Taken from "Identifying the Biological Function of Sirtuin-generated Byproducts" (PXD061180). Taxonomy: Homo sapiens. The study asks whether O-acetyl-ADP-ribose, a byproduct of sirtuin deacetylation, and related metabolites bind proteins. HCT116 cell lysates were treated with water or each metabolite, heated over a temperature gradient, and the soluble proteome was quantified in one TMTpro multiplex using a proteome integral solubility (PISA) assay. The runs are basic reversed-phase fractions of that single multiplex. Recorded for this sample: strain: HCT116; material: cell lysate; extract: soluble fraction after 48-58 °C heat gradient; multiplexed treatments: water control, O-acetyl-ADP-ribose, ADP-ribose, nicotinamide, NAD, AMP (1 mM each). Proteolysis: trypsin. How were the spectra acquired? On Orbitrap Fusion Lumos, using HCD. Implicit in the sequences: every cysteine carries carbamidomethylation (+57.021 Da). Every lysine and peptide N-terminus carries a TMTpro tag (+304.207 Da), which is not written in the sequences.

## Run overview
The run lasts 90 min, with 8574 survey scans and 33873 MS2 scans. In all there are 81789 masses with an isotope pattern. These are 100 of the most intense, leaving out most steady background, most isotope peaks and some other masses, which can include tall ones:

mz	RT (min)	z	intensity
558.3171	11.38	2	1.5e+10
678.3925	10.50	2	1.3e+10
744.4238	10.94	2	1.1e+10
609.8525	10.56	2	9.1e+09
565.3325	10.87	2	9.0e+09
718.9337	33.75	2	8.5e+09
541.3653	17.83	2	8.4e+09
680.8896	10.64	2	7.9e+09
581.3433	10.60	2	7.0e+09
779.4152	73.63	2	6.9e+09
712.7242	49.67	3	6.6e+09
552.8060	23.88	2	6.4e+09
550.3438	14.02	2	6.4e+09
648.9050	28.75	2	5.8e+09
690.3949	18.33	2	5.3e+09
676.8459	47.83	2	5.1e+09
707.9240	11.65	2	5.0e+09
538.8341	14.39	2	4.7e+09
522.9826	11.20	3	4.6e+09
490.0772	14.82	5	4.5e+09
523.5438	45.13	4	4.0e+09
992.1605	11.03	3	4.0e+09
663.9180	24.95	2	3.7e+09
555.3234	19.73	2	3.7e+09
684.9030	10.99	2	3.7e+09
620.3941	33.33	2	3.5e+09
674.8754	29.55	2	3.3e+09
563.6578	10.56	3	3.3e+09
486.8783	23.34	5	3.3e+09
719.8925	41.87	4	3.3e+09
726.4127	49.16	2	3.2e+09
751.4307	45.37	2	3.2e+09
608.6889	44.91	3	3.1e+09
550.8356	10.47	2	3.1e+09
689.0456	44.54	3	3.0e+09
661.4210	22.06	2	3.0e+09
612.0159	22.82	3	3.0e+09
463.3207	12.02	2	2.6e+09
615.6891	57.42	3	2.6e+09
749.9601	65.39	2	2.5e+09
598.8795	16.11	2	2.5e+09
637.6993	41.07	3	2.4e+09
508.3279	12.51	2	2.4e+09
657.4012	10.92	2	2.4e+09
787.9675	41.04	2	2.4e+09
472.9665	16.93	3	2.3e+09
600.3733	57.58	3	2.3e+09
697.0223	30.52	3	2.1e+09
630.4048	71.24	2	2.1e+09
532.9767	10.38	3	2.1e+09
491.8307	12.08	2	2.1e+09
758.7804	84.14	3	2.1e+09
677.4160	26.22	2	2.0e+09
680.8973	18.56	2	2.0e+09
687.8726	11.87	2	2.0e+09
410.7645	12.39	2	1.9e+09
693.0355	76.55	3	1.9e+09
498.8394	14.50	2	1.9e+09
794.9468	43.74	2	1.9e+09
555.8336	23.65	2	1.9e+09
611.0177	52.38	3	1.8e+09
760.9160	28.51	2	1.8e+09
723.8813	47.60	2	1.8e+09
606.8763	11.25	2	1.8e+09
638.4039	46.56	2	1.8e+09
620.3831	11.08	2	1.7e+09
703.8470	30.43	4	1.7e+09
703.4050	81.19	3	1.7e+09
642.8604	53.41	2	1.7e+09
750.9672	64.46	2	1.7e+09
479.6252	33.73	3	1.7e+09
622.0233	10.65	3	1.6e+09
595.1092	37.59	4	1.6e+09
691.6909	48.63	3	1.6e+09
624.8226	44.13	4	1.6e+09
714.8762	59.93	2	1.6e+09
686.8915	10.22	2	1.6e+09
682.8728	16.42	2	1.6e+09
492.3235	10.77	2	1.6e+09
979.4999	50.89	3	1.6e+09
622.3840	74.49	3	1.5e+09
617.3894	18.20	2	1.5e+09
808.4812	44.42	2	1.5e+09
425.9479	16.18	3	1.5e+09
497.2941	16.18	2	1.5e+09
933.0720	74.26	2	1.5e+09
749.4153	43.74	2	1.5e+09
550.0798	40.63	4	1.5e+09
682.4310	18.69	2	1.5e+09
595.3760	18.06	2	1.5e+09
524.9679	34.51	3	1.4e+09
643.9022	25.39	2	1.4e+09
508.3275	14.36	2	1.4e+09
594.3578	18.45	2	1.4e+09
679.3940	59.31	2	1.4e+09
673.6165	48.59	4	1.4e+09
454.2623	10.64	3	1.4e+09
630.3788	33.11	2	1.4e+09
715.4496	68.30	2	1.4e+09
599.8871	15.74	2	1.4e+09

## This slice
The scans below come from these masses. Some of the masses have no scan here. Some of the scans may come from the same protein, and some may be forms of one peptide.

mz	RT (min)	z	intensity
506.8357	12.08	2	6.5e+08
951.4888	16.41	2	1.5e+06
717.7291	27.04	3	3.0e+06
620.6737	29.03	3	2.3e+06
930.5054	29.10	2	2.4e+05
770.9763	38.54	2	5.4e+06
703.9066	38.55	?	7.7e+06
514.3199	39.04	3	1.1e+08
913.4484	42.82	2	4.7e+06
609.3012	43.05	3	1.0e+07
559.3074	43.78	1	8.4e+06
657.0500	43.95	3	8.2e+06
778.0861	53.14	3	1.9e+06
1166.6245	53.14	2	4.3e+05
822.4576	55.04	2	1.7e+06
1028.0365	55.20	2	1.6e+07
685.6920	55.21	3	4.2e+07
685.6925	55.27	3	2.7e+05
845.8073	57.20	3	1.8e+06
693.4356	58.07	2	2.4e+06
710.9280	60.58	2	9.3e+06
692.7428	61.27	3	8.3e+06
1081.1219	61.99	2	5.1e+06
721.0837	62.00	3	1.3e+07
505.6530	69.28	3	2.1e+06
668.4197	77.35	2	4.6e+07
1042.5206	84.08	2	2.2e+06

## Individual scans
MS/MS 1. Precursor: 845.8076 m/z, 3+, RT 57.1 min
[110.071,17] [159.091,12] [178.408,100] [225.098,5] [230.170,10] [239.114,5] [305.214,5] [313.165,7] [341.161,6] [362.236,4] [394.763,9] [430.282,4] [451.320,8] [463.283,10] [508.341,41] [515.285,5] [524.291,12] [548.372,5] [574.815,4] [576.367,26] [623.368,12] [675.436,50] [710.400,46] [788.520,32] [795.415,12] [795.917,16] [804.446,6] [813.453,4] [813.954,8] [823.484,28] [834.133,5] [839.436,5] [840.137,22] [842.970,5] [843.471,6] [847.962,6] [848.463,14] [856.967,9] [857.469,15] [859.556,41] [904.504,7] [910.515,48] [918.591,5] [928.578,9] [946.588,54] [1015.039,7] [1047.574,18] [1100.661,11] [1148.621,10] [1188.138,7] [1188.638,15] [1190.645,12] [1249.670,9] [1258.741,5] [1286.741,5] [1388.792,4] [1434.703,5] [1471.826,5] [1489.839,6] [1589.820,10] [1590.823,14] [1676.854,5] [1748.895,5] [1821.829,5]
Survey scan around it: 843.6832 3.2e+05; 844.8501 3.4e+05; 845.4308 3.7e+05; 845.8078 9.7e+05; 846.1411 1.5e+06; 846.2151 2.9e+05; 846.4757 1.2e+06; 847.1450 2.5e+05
Call: GTIVLASPGWTTHSISDGK
How sure: firm, 99%
Source protein: Prostaglandin reductase 1 (PTGR1, Q14914)
Marked peaks: 110.07 = imm. H, 159.09 = imm. W, 225.10 = internal HS, 239.11 = internal TH, 305.21 = tag ion, 341.16 = internal PGW, 362.24 = b1, 451.32 = y1, 463.28 = b2, 508.34 = y2, 515.29 = y7-H2O 2+, 524.29 = y7 2+, 548.37 = a3, 574.82 = y8 2+, 576.37 = b3, 623.37 = y3, 675.44 = b4, 710.40 = y4, 788.52 = b5, 795.42 = y12 2+, 795.92 = y12 2+ iso1, 804.45 = b13-H2O 2+, 813.45 = b13 2+, 823.48 = y5, 840.14 = parent-NH3 3+, 847.96 = b14-H2O 2+, 856.97 = b14 2+, 857.47 = b14 2+ iso1, 859.56 = b6, 904.50 = b15-H2O 2+, 910.52 = y6, 918.59 = a7, 928.58 = b7-H2O, 946.59 = b7, 1047.57 = y7, 1100.66 = b9, 1148.62 = y8, 1249.67 = y9, 1258.74 = a10, 1286.74 = b10, 1589.82 = y12, 1590.82 = y12 iso1, 1676.85 = y13

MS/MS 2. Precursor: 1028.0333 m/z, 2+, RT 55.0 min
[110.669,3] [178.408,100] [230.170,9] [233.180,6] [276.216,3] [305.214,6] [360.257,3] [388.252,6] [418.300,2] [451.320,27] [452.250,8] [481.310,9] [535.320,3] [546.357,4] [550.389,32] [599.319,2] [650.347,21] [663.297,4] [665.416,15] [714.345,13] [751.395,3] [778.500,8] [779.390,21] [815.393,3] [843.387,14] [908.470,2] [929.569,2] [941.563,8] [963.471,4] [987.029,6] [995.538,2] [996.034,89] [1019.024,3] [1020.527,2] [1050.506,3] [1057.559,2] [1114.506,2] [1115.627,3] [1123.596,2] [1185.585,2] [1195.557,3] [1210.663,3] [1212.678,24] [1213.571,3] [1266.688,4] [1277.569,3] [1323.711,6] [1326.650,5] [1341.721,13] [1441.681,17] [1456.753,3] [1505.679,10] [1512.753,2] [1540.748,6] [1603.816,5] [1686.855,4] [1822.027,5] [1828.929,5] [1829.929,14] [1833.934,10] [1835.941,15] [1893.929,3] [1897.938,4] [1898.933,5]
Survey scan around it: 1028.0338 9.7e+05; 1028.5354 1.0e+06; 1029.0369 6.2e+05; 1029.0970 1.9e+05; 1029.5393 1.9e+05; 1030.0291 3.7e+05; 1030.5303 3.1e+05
Call: M[Oxidation]FDEPSSYLDVK
How sure: firm, 99%
Source protein: ATP-binding cassette sub-family E member 1 (ABCE1, P61221)
Marked peaks: 305.21 = tag ion, 451.32 = y1, 452.25 = b1, 535.32 = b2-CH4SO, 550.39 = y2, 599.32 = b2, 650.35 = b3-CH4SO, 663.30 = internal PSSYLD, 665.42 = y3, 714.35 = b3, 778.50 = y4, 779.39 = b4-CH4SO, 815.39 = a4, 843.39 = b4, 941.56 = y5, 963.47 = b6-CH4SO, 996.03 = parent-CH4SO 2+, 1019.02 = parent-H2O 2+, 1050.51 = b7-CH4SO, 1114.51 = b7, 1115.63 = y7, 1212.68 = y8, 1213.57 = b8-CH4SO, 1277.57 = b8, 1323.71 = y9-H2O, 1326.65 = b9-CH4SO, 1341.72 = y9, 1441.68 = b10-CH4SO, 1456.75 = y10, 1505.68 = b10, 1540.75 = b11-CH4SO, 1603.82 = y11

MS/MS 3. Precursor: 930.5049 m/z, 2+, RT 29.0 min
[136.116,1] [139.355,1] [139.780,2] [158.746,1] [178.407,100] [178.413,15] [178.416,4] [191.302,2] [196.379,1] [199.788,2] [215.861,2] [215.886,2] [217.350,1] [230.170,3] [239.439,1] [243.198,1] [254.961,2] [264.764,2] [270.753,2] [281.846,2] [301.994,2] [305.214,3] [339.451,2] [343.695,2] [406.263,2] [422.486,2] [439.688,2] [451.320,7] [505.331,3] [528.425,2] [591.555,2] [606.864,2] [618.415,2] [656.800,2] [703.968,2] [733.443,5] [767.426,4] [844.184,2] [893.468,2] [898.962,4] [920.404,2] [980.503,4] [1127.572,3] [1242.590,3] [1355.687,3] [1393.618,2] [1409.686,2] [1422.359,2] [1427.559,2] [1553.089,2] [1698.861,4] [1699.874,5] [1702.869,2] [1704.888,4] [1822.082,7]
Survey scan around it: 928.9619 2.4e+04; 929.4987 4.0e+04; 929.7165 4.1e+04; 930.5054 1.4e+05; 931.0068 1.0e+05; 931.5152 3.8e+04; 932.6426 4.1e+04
Call: TVIDCSISNDK
How sure: firm, 99%
Source protein: Transcription factor Dp-1 (TFDP1, Q14186)
Marked peaks: 305.21 = tag ion, 406.26 = b1, 451.32 = y1, 505.33 = b2, 618.42 = b3, 733.44 = b4, 767.43 = y4, 893.47 = b5, 980.50 = b6, 1127.57 = y7, 1242.59 = y8, 1355.69 = y9, 1409.69 = b10

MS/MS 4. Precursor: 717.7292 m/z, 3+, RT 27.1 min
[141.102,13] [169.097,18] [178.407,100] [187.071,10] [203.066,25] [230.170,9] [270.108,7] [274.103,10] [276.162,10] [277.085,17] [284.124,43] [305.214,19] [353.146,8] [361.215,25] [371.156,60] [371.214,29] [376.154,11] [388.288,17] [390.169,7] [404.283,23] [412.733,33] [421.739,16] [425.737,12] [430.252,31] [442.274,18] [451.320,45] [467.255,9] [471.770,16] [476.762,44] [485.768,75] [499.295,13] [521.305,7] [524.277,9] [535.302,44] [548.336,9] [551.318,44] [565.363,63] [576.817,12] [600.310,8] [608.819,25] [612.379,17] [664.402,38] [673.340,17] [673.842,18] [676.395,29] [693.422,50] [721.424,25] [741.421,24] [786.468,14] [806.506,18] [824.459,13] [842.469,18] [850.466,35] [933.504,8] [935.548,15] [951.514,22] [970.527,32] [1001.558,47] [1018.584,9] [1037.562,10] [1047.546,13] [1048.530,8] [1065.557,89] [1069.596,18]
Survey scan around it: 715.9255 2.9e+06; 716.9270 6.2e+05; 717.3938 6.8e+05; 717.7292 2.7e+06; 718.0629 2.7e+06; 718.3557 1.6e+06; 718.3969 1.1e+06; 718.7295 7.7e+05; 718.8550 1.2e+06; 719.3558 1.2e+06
Call: HGLETQVM[Oxidation]ELQNK
How sure: firm, 99%
Source protein: Cingulin (CGN, Q9P2M7)
Marked peaks: 277.09 = internal M[Oxidation]E, 305.21 = tag ion, 371.21 = b4 2+, 376.15 = internal VM[Oxidation]E, 390.17 = internal M[Oxidation]EL, 412.73 = b5-H2O 2+, 421.74 = b5 2+, 442.27 = b1, 451.32 = y1, 476.76 = b6-H2O 2+, 485.77 = b6 2+, 499.30 = b2, 535.30 = b7 2+, 548.34 = y2-NH3, 565.36 = y2, 600.31 = b8-NH3 2+, 608.82 = b8 2+, 612.38 = b3, 673.34 = b9 2+, 673.84 = b9 2+ iso1, 676.40 = y3-NH3, 693.42 = y3, 741.42 = b4, 806.51 = y4, 824.46 = b5-H2O, 842.47 = b5, 935.55 = y5, 970.53 = b6, 1018.58 = y6-CH4SO, 1065.56 = y6-NH3, 1069.60 = b7

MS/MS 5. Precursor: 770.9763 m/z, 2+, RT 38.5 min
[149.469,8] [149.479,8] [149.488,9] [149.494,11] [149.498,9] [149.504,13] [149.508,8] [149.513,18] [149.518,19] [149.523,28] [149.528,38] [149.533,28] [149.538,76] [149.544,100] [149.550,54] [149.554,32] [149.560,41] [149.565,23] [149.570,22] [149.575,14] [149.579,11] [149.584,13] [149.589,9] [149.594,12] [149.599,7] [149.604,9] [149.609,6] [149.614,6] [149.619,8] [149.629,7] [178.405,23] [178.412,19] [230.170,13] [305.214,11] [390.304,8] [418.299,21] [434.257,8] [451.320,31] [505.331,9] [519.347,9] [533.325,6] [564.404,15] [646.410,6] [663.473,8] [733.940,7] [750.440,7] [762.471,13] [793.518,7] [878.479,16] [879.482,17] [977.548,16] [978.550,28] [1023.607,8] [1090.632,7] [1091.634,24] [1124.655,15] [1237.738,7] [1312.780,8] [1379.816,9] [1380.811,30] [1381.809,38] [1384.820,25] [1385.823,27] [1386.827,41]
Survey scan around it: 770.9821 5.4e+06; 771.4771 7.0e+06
Call: LTTEEVIK
How sure: good, 90%
Source protein: Protein phosphatase 1G (PPM1G, O15355)
Marked peaks: 305.21 = tag ion, 390.30 = a1, 418.30 = b1, 451.32 = y1, 519.35 = b2, 564.40 = y2, 663.47 = y3, 878.48 = b5, 879.48 = b5 iso1, 977.55 = b6, 1090.63 = b7

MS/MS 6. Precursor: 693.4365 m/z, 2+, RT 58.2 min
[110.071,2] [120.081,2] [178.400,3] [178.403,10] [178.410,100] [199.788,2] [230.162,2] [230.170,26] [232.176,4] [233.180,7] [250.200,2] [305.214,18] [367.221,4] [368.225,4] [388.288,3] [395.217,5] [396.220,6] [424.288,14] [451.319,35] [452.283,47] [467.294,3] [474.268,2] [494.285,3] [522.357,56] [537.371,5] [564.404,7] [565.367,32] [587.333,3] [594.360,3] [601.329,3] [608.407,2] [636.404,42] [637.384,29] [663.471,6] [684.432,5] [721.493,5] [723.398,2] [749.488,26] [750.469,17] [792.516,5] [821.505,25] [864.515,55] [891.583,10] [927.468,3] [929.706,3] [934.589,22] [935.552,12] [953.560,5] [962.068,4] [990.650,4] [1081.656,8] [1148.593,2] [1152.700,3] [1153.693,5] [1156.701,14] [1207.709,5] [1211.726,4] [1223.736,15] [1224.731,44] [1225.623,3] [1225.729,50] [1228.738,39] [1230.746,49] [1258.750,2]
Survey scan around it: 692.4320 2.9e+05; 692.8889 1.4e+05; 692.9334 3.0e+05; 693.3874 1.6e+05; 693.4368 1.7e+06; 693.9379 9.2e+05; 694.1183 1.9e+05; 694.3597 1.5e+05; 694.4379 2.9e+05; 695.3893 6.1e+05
Call: FLAIDAK
How sure: firm, 99%
Source protein: Protein phosphatase 1G (PPM1G, O15355)
Marked peaks: 120.08 = imm. F, 305.21 = tag ion, 367.22 = y4-NH3 2+, 424.29 = a1, 451.32 = y1, 452.28 = b1, 522.36 = y2, 537.37 = a2, 565.37 = b2, 608.41 = a3, 636.40 = b3, 637.38 = y3, 684.43 = parent-H2O 2+, 721.49 = a4, 749.49 = b4, 750.47 = y4, 821.51 = y5, 864.52 = b5, 934.59 = y6, 935.55 = b6

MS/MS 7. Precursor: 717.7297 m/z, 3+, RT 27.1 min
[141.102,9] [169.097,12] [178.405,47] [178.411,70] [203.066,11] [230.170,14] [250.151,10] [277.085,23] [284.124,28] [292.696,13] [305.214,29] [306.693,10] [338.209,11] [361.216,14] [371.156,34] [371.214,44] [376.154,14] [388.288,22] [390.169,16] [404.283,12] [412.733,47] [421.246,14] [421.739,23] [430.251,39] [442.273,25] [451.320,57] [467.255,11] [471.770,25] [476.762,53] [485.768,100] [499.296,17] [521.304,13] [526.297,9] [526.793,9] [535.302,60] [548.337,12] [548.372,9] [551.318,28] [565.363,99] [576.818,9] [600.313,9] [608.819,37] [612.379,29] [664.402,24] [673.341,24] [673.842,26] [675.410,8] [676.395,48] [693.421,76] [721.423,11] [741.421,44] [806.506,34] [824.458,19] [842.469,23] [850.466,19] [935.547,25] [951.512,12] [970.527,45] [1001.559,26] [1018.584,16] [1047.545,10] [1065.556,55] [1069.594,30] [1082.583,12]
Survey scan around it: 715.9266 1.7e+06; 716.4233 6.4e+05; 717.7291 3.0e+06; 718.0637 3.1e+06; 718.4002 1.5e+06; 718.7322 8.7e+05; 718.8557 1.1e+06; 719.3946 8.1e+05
The same precursor as scan 4 and at about the same time. Recurring here: that scan's b7 2+, b8 2+, b9 2+, y1, y2, y3, y4 and y5.
Call: HGLETQVM[Oxidation]ELQNK
How sure: firm, 99%
Source protein: Cingulin (CGN, Q9P2M7)
Marked peaks: 250.15 = b2 2+, 277.09 = internal M[Oxidation]E, 305.21 = tag ion, 306.69 = b3 2+, 371.21 = b4 2+, 376.15 = internal VM[Oxidation]E, 390.17 = internal M[Oxidation]EL, 412.73 = b5-H2O 2+, 421.74 = b5 2+, 442.27 = b1, 451.32 = y1, 476.76 = b6-H2O 2+, 485.77 = b6 2+, 499.30 = b2, 526.30 = b7-H2O 2+, 526.79 = b7-NH3 2+, 535.30 = b7 2+, 548.34 = y2-NH3, 565.36 = y2, 608.82 = b8 2+, 612.38 = b3, 673.34 = b9 2+, 673.84 = b9 2+ iso1, 675.41 = y3-H2O, 676.40 = y3-NH3, 693.42 = y3, 741.42 = b4, 806.51 = y4, 824.46 = b5-H2O, 842.47 = b5, 935.55 = y5, 970.53 = b6, 1018.58 = y6-CH4SO, 1065.56 = y6-NH3, 1069.59 = b7, 1082.58 = y6

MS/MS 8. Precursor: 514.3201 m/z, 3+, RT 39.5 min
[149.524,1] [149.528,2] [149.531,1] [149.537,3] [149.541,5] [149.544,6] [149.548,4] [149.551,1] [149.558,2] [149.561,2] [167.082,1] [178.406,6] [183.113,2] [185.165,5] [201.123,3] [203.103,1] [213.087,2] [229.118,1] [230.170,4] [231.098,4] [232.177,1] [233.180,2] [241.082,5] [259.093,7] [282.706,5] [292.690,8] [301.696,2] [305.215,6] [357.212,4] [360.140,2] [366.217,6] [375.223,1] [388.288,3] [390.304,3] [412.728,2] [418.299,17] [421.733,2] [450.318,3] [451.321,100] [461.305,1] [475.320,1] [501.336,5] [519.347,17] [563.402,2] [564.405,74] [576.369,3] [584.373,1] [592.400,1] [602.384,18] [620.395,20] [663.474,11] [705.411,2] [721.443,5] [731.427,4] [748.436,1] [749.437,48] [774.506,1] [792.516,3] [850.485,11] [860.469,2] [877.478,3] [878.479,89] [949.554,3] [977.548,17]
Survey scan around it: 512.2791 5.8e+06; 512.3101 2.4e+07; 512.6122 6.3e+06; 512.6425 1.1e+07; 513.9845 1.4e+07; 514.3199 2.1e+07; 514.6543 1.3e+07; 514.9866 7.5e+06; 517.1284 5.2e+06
The same neutral mass as scan 5, at another charge. Shared peaks include that scan's b1, b2, b5, b6, y1, y2 and y3.
Call: LTTEEVIK
How sure: firm, 99%
Source protein: Protein phosphatase 1G (PPM1G, O15355)
Marked peaks: 201.12 = internal EV-CO, 203.10 = internal TT, 213.09 = internal TE-H2O, 229.12 = internal EV, 231.10 = internal TE, 241.08 = internal EE-H2O, 259.09 = internal EE, 282.71 = y2 2+, 305.22 = tag ion, 360.14 = internal TEE, 375.22 = y7 3+, 390.30 = a1, 418.30 = b1, 451.32 = y1, 501.34 = b2-H2O, 519.35 = b2, 564.41 = y2, 592.40 = a3, 602.38 = b3-H2O, 620.40 = b3, 663.47 = y3, 721.44 = a4, 731.43 = b4-H2O, 749.44 = b4, 774.51 = y4-H2O, 792.52 = y4, 850.49 = a5, 860.47 = b5-H2O, 878.48 = b5, 949.55 = a6, 977.55 = b6

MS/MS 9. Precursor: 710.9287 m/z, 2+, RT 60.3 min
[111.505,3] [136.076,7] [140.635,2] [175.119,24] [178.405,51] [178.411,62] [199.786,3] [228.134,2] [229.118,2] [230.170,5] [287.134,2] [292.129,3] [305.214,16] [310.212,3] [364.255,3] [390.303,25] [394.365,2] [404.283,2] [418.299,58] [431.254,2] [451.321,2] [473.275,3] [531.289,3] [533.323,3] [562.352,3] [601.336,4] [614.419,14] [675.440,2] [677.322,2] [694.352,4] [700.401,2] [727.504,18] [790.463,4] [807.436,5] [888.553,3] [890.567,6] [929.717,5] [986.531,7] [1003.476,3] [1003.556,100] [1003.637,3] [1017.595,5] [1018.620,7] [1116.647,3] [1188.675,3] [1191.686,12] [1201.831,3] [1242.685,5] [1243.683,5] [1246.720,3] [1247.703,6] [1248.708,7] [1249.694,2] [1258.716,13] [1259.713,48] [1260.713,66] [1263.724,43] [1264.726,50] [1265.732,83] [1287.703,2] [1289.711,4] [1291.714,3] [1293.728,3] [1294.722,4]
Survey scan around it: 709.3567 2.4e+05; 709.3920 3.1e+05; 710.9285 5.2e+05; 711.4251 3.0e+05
Call: LPVLYQVER
How sure: firm, 99%
Source protein: Acyl-coenzyme A thioesterase 8 (ACOT8, O14734)
Marked peaks: 136.08 = imm. Y, 175.12 = y1, 287.13 = y2-NH3, 305.21 = tag ion, 310.21 = internal PVL, 390.30 = a1, 418.30 = b1, 473.28 = internal PVLY, 531.29 = y4, 601.34 = internal PVLYQ, 614.42 = b3, 677.32 = y5-NH3, 694.35 = y5, 700.40 = internal PVLYQV, 727.50 = b4, 807.44 = y6, 890.57 = b5, 986.53 = y8-NH3, 1003.56 = y8, 1018.62 = b6

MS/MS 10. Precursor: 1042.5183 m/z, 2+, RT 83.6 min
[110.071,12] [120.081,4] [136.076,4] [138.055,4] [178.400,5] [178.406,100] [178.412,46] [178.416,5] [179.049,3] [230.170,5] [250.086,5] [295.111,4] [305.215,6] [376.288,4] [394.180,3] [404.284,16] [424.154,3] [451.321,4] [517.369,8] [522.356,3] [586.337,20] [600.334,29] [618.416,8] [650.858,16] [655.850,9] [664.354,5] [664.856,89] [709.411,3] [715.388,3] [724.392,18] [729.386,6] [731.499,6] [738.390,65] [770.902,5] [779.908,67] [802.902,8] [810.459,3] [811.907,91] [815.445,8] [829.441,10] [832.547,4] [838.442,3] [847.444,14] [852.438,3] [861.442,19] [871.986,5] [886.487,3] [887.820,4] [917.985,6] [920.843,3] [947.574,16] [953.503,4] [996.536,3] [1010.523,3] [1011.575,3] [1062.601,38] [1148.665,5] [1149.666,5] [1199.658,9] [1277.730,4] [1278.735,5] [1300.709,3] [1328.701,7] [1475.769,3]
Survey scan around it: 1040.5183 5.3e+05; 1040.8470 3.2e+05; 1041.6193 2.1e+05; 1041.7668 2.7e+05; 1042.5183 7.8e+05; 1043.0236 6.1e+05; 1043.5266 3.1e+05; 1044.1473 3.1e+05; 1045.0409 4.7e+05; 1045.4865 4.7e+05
Call: VLTLTDDHEFM[Oxidation]VIAC
How sure: firm, 99%
Source protein: Protein phosphatase 1G (PPM1G, O15355)
Marked peaks: 110.07 = imm. H, 120.08 = imm. F, 179.05 = y1, 250.09 = y2, 295.11 = internal FM[Oxidation], 305.22 = tag ion, 376.29 = a1, 394.18 = internal FM[Oxidation]V, 404.28 = b1, 424.15 = internal EFM[Oxidation], 517.37 = b2, 600.33 = b8 2+, 618.42 = b3, 655.85 = b9-H2O 2+, 664.86 = b9 2+, 729.39 = b10-H2O 2+, 731.50 = b4, 738.39 = b10 2+, 802.90 = b11-H2O 2+, 811.91 = b11 2+, 832.55 = b5, 852.44 = b12-H2O 2+, 861.44 = b12 2+, 917.99 = b13 2+, 947.57 = b6, 953.50 = b14 2+, 1010.52 = parent-CH4SO 2+, 1062.60 = b7, 1199.66 = b8, 1300.71 = a9, 1328.70 = b9, 1475.77 = b10

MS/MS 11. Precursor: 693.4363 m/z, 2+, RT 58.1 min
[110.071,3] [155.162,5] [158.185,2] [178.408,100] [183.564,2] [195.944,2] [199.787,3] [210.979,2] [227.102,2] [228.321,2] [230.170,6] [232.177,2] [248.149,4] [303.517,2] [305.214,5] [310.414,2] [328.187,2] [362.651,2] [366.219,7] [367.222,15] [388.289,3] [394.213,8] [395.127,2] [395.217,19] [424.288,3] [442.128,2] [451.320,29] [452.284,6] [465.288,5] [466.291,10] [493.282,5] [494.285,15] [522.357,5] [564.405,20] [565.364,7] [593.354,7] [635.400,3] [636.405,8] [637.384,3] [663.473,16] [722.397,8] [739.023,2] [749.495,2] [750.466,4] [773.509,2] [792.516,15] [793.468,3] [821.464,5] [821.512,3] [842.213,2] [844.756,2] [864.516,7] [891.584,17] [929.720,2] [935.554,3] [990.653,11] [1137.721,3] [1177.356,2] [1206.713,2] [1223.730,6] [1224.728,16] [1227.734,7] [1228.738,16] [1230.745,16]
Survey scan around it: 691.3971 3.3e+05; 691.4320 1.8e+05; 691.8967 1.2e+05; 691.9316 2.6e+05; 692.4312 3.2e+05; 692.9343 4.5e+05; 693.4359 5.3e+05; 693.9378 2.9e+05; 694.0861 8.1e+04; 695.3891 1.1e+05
Same precursor as scan 6 and at about the same time. Shared peaks include that scan's b4, b5, b6, y1, y2, y3, y4 and y5.
Call: FLAIDAK
How sure: firm, 99%
Source protein: Protein phosphatase 1G (PPM1G, O15355)
Marked peaks: 305.21 = tag ion, 367.22 = y4-NH3 2+, 424.29 = a1, 451.32 = y1, 452.28 = b1, 522.36 = y2, 565.36 = b2, 636.41 = b3, 637.38 = y3, 749.50 = b4, 750.47 = y4, 821.51 = y5, 864.52 = b5, 935.55 = b6

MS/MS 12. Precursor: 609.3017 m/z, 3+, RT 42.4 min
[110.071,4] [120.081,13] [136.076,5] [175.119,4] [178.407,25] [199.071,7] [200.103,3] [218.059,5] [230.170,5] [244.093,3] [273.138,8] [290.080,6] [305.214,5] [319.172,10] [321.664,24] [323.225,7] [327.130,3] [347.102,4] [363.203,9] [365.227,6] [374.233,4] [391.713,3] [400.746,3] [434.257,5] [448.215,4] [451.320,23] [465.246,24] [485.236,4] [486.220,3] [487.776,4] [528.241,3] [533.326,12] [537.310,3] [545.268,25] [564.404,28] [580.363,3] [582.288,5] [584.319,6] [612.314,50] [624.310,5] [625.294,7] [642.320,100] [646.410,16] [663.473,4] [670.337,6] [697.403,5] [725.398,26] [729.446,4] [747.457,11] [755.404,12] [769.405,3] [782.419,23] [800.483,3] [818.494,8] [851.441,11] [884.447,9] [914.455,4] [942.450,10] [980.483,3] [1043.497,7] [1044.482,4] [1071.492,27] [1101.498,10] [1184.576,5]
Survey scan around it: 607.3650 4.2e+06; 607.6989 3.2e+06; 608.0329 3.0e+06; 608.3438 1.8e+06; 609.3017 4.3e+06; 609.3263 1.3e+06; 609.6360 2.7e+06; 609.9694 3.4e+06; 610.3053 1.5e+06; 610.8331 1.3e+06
Call: CFLGCELPPEGSR
How sure: firm, 99%
Source protein: Endothelial protein C receptor (PROCR, Q9UNN8)
Marked peaks: 120.08 = imm. F, 175.12 = y1, 218.06 = internal GC, 273.14 = y5 2+, 290.08 = internal CE, 305.21 = tag ion, 319.17 = y3, 321.66 = y6 2+, 347.10 = internal GCE, 448.22 = y4, 465.25 = b1, 528.24 = y5-NH3, 545.27 = y5, 584.32 = a2, 612.31 = b2, 624.31 = y6-H2O, 625.29 = y6-NH3, 642.32 = y6, 697.40 = a3, 725.40 = b3, 755.40 = y7, 782.42 = b4, 884.45 = y8, 914.46 = a5, 942.45 = b5, 1043.50 = a6, 1044.48 = y9, 1071.49 = b6, 1101.50 = y10, 1184.58 = b7

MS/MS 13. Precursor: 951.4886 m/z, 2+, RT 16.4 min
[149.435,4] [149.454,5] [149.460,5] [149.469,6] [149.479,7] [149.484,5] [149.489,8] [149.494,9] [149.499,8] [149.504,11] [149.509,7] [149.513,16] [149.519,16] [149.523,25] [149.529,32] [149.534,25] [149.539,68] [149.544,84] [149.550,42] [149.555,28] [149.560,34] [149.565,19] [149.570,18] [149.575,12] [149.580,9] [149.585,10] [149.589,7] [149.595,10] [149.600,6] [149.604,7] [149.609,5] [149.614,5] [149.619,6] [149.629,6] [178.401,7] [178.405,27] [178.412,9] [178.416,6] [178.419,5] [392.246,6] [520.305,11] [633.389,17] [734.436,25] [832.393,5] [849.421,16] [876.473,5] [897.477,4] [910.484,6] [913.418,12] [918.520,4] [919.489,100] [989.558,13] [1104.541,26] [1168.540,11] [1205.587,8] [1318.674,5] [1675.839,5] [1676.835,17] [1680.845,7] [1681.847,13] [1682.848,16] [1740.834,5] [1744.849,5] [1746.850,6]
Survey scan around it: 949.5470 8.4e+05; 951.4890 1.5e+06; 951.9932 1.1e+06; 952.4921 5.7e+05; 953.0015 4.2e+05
Call: SGALTPSAPPGPEM[Oxidation]NR
How sure: fair, 65%
Competing matches: SGALTPSAPP[Oxidation]GPEMNR (speculative, 10%)
These differ only in where the modification sits.
Source protein: Protein transport protein Sec16A (SEC16A, O15027), if the peptide is right
Marked peaks for the leading candidate: 392.25 = b1, 520.31 = b3, 633.39 = b4, 734.44 = b5, 849.42 = y8-CH4SO, 913.42 = y8, 918.52 = b7, 919.49 = parent-CH4SO 2+, 989.56 = b8, 1104.54 = y11-CH4SO, 1168.54 = y11, 1205.59 = y12-CH4SO, 1318.67 = y13-CH4SO

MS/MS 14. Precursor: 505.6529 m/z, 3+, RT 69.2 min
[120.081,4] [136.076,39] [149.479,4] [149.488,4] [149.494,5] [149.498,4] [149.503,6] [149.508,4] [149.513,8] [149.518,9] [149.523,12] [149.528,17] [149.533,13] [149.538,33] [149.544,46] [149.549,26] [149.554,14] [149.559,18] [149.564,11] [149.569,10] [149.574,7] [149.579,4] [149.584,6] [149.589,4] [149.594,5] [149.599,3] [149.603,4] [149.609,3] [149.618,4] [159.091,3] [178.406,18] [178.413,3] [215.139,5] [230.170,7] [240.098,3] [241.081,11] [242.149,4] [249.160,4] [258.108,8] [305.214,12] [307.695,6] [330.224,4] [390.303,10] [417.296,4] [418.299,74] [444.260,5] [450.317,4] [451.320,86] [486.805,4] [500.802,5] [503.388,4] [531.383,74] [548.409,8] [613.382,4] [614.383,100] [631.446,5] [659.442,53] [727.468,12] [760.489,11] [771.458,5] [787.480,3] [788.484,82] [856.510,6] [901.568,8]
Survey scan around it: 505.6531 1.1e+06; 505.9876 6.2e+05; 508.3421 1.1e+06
Call: LLQELYK
How sure: fair, 65%
Competing matches: LLQEIYK (speculative, 35%)
Leucine and isoleucine cannot be told apart here.
Source protein: CCR4-NOT transcription complex subunit 4 (CNOT4, O95628) (or a close relative)
Marked peaks for the leading candidate: 136.08 = imm. Y, 240.10 = internal QE-H2O, 242.15 = internal LQ, 258.11 = internal QE, 305.21 = tag ion, 307.70 = y2 2+, 390.30 = a1, 418.30 = b1, 451.32 = y1, 503.39 = a2, 531.38 = b2, 614.38 = y2, 631.45 = a3, 659.44 = b3, 727.47 = y3, 760.49 = a4, 771.46 = b4-NH3, 788.48 = b4, 856.51 = y4, 901.57 = b5

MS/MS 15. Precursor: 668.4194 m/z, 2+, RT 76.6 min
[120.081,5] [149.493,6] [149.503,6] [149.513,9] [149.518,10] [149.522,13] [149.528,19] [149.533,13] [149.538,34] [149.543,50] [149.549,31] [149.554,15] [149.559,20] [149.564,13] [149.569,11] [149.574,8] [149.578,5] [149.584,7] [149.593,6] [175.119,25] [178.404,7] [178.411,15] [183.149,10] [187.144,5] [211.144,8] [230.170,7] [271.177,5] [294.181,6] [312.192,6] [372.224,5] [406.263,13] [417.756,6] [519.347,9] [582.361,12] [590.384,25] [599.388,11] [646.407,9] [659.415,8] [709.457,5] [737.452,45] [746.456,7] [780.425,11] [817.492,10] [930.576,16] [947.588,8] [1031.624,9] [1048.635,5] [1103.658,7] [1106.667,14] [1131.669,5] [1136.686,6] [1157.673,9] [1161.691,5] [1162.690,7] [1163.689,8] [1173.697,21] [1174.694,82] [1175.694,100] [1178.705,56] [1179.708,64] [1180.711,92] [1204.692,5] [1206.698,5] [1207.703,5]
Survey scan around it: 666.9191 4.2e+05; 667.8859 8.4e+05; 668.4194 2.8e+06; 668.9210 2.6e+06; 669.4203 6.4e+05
Call: TLAFPLTIR
How sure: firm, 99%
Source protein: Endothelial protein C receptor (PROCR, Q9UNN8)
Marked peaks: 120.08 = imm. F, 175.12 = y1, 271.18 = y2-NH3, 372.22 = y3-NH3, 406.26 = b1, 519.35 = b2, 582.36 = y5-NH3, 590.38 = b3, 599.39 = y5, 659.42 = parent-H2O 2+, 709.46 = a4, 737.45 = b4, 746.46 = y6, 817.49 = y7, 930.58 = y8, 947.59 = b6, 1048.64 = b7

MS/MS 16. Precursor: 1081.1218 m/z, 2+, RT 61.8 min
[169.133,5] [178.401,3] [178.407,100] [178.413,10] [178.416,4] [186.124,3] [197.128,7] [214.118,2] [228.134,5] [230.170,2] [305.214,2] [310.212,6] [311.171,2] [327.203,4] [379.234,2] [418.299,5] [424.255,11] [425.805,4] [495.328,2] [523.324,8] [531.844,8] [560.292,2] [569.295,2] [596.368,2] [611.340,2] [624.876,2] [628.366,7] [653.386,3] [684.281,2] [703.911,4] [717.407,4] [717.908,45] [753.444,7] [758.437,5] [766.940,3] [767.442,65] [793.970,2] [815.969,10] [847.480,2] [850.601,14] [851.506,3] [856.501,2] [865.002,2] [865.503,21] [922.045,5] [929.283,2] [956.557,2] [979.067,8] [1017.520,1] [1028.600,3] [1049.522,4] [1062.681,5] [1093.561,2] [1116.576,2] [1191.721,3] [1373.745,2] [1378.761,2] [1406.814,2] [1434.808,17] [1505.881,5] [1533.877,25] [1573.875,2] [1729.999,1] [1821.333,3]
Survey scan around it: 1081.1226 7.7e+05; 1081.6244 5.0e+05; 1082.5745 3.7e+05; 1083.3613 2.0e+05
Call: LKPDEGGEVPVLNVS
How sure: firm, 99%
Source protein: ATP-binding cassette sub-family E member 1 (ABCE1, P61221)
Marked peaks: 169.13 = internal VP-CO, 186.12 = internal NV-CO, 197.13 = internal VP, 214.12 = internal NV, 228.13 = internal LN, 305.21 = tag ion, 310.21 = internal PVL, 327.20 = internal VLN, 418.30 = b1, 424.26 = internal PVLN, 523.32 = internal PVLNV, 611.34 = y6-NH3, 628.37 = y6, 653.39 = b7 2+, 717.91 = b8 2+, 758.44 = b9-H2O 2+, 767.44 = b9 2+, 815.97 = b10 2+, 850.60 = b2, 856.50 = b11-H2O 2+, 865.50 = b11 2+, 922.05 = b12 2+, 979.07 = b13 2+, 1028.60 = b14 2+, 1062.68 = b4, 1191.72 = b5, 1406.81 = a8, 1434.81 = b8, 1505.88 = a9, 1533.88 = b9, 1730.00 = b11

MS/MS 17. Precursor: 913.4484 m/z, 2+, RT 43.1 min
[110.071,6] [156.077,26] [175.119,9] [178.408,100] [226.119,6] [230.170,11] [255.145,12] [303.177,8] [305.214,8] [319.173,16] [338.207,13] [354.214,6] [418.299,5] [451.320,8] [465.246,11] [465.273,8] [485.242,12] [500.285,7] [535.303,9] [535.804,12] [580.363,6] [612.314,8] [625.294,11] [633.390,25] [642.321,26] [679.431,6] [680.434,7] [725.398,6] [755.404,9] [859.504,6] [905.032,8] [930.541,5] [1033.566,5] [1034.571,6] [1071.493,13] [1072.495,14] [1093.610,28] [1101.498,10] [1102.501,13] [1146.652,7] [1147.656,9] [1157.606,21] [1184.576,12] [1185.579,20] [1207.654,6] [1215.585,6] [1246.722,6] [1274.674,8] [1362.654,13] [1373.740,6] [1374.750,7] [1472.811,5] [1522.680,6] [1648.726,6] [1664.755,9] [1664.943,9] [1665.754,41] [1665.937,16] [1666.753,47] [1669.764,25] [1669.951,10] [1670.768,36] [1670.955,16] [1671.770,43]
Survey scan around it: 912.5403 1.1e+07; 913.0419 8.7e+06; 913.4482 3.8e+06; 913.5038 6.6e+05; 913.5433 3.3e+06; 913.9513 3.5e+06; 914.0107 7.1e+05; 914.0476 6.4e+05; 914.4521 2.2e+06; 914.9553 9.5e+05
The same neutral mass as scan 12, in a different charge state. The peaks in common include scan 12's b3, b6, b7, y1, y3, y6, y7 and y10.
Call: CFLGCELPPEGSR
How sure: good, 90%
Source protein: Endothelial protein C receptor (PROCR, Q9UNN8)
Marked peaks: 175.12 = y1, 305.21 = tag ion, 319.17 = y3, 465.25 = b1, 612.31 = b2, 625.29 = y6-NH3, 642.32 = y6, 725.40 = b3, 755.40 = y7, 1071.49 = b6, 1072.50 = b6 iso1, 1101.50 = y10, 1102.50 = y10 iso1, 1184.58 = b7

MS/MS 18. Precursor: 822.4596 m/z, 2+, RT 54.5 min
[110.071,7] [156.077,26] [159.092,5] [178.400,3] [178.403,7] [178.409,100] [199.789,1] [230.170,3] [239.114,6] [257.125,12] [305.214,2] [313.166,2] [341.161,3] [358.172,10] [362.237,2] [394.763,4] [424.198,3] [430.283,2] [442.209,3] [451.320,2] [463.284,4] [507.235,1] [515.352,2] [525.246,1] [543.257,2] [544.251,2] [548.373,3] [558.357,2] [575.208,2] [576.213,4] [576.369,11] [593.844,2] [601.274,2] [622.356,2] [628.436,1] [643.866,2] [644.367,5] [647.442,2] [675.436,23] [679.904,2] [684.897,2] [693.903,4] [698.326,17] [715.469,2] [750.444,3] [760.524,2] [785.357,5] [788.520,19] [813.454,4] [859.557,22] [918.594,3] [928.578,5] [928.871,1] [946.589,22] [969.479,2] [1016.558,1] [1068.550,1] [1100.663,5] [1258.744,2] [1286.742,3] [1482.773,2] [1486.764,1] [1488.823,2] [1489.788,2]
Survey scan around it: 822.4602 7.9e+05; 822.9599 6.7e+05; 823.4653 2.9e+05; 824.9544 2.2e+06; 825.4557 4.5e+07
Against scan 1, the neutral mass is about 891.50 Da lighter. Recurring here: that scan's b2, b3, b4, b5, b6, b7, b9 and b10. Moved by the same mass: scan 1's y7 to 156.08 (y1 here), y8 to 257.13 (y2 here), y9 to 358.17 (y3 here), y12 to 698.33 (y6 here), y13 to 785.36 (y7 here).
Call: GTIVLASPGWTTH
How sure: firm, 99%
Source protein: Prostaglandin reductase 1 (PTGR1, Q14914)
Marked peaks: 110.07 = imm. H, 156.08 = y1, 159.09 = imm. W, 239.11 = y2-H2O, 257.13 = y2, 305.21 = tag ion, 341.16 = internal PGW, 358.17 = y3, 362.24 = b1, 442.21 = internal PGWT, 463.28 = b2, 543.26 = internal PGWTT, 544.25 = y4, 548.37 = a3, 558.36 = b3-H2O, 576.37 = b3, 601.27 = y5, 647.44 = a4, 675.44 = b4, 698.33 = y6, 760.52 = a5, 785.36 = y7, 788.52 = b5, 813.45 = parent-H2O 2+, 859.56 = b6, 918.59 = a7, 928.58 = b7-H2O, 946.59 = b7, 969.48 = y9, 1068.55 = y10, 1100.66 = b9, 1258.74 = a10, 1286.74 = b10

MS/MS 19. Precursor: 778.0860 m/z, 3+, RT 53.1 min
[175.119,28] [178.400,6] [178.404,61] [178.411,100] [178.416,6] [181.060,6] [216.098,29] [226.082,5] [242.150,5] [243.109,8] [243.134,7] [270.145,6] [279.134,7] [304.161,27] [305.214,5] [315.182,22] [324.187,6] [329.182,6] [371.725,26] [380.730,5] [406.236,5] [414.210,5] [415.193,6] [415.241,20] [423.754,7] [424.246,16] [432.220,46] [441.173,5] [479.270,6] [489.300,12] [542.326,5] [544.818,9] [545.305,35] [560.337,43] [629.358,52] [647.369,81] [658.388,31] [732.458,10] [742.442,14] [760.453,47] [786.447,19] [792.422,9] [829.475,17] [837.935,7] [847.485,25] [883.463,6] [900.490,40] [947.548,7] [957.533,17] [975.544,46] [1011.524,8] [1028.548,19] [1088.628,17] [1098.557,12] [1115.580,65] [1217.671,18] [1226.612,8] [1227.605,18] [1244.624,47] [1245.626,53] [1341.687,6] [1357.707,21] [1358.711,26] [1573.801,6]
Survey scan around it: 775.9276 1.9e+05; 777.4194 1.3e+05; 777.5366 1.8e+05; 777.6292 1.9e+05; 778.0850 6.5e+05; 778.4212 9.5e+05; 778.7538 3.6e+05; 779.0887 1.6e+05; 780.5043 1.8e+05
Call: PSASLSQLESQNQLLQER
How sure: firm, 99%
Source protein: Cingulin (CGN, Q9P2M7)
Marked peaks: 175.12 = y1, 216.10 = internal SQ, 242.15 = internal QL, 243.11 = internal QN, 243.13 = internal LE, 304.16 = y2, 305.21 = tag ion, 329.18 = internal LSQ, 414.21 = y3-H2O, 415.19 = y3-NH3, 432.22 = y3, 489.30 = b2, 542.33 = b3-H2O, 545.31 = y4, 560.34 = b3, 629.36 = b4-H2O, 647.37 = b4, 658.39 = y5, 732.46 = a5, 742.44 = b5-H2O, 760.45 = b5, 786.45 = y6, 829.48 = b6-H2O, 847.49 = b6, 883.46 = y7-NH3, 900.49 = y7, 947.55 = a7, 957.53 = b7-H2O, 975.54 = b7, 1011.52 = y8-NH3, 1028.55 = y8, 1088.63 = b8, 1098.56 = y9-NH3, 1115.58 = y9, 1217.67 = b9, 1226.61 = y10-H2O, 1227.61 = y10-NH3, 1244.62 = y10, 1245.63 = y10 iso1, 1357.71 = y11, 1358.71 = y11 iso1

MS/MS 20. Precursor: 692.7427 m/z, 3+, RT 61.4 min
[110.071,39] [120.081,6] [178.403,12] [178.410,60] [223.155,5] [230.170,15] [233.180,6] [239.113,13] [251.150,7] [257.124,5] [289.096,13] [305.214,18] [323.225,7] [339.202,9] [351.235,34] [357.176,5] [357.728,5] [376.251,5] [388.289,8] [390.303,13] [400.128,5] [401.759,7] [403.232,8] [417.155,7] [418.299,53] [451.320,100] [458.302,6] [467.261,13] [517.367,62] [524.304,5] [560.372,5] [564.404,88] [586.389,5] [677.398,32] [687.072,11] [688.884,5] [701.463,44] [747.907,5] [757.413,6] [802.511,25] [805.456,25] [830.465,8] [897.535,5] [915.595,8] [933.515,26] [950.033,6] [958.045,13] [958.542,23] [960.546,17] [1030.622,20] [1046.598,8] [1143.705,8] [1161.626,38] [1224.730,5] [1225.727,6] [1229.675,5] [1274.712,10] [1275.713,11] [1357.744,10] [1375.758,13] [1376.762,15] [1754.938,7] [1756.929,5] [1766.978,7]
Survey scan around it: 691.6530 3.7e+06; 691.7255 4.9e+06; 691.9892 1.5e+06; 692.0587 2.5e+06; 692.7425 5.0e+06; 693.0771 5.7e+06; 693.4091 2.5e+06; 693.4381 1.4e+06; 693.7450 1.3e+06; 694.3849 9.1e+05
Call: IVCQQLDLTHLK
How sure: firm, 99%
Source protein: ATP-binding cassette sub-family E member 1 (ABCE1, P61221)
Marked peaks: 110.07 = imm. H, 223.16 = internal HL-CO, 239.11 = internal TH, 251.15 = internal HL, 257.12 = internal QQ, 289.10 = internal CQ, 305.21 = tag ion, 351.24 = y3 2+, 357.18 = internal QLD, 390.30 = a1, 401.76 = y4 2+, 417.16 = internal CQQ, 418.30 = b1, 451.32 = y1, 458.30 = y5 2+, 517.37 = b2, 564.40 = y2, 677.40 = b3, 687.07 = parent-NH3 3+, 701.46 = y3, 747.91 = b10-H2O 2+, 802.51 = y4, 805.46 = b4, 915.60 = y5, 933.52 = b5, 1030.62 = y6, 1046.60 = b6, 1143.71 = y7, 1161.63 = b7, 1274.71 = b8, 1275.71 = b8 iso1, 1357.74 = b9-H2O, 1375.76 = b9, 1376.76 = b9 iso1

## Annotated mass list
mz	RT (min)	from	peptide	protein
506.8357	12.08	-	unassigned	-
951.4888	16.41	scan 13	SGALTPSAPPGPEM[Oxidation]NR (uncertain)	SEC16A, if the peptide is right
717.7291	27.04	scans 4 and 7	HGLETQVM[Oxidation]ELQNK	CGN
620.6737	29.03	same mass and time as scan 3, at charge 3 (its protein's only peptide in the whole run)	TVIDCSISNDK	TFDP1 (rests on one peptide)
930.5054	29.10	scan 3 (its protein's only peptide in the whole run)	TVIDCSISNDK	TFDP1 (rests on one peptide)
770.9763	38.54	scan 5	LTTEEVIK	PPM1G
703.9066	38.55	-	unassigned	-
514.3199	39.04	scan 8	LTTEEVIK	PPM1G
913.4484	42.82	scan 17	CFLGCELPPEGSR	PROCR
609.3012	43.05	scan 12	CFLGCELPPEGSR	PROCR
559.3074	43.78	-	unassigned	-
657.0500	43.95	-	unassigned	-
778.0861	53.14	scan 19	PSASLSQLESQNQLLQER	CGN
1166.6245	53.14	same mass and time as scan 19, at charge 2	PSASLSQLESQNQLLQER	CGN
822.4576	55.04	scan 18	GTIVLASPGWTTH	PTGR1
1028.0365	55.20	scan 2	M[Oxidation]FDEPSSYLDVK	ABCE1
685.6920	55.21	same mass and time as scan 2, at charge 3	M[Oxidation]FDEPSSYLDVK	ABCE1
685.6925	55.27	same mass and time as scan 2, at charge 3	M[Oxidation]FDEPSSYLDVK	ABCE1
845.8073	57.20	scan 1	GTIVLASPGWTTHSISDGK	PTGR1
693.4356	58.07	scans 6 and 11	FLAIDAK	PPM1G
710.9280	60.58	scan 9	LPVLYQVER	ACOT8
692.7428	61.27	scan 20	IVCQQLDLTHLK	ABCE1
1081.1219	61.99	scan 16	LKPDEGGEVPVLNVS	ABCE1
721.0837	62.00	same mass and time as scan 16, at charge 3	LKPDEGGEVPVLNVS	ABCE1
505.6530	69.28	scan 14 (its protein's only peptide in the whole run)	LLQELYK (I or L uncertain)	CNOT4 (or a close relative) (rests on one peptide)
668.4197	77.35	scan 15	TLAFPLTIR	PROCR
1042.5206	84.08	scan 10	VLTLTDDHEFM[Oxidation]VIAC	PPM1G

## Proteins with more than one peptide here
- Scans 1 and 18: 2 peptides of Prostaglandin reductase 1 (PTGR1, Q14914). These scans cover residues 82-100 of its 329 residues.
- Scans 2, 16 and 20: 3 peptides of ATP-binding cassette sub-family E member 1 (ABCE1, P61221). These scans cover residues 199-210, 239-250 and 396-410 of its 599 residues.
- Scans 4, 7 and 19: 2 peptides of Cingulin (CGN, Q9P2M7). These scans cover residues 439-451 and 1043-1060 of its 1203 residues.
- Scans 5, 6, 8, 10 and 11: 3 peptides of Protein phosphatase 1G (PPM1G, O15355). These scans cover residues 98-112 and 426-440 of its 546 residues.
- Scans 12, 15 and 17: 2 peptides of Endothelial protein C receptor (PROCR, Q9UNN8). These scans cover residues 105-126 of its 238 residues.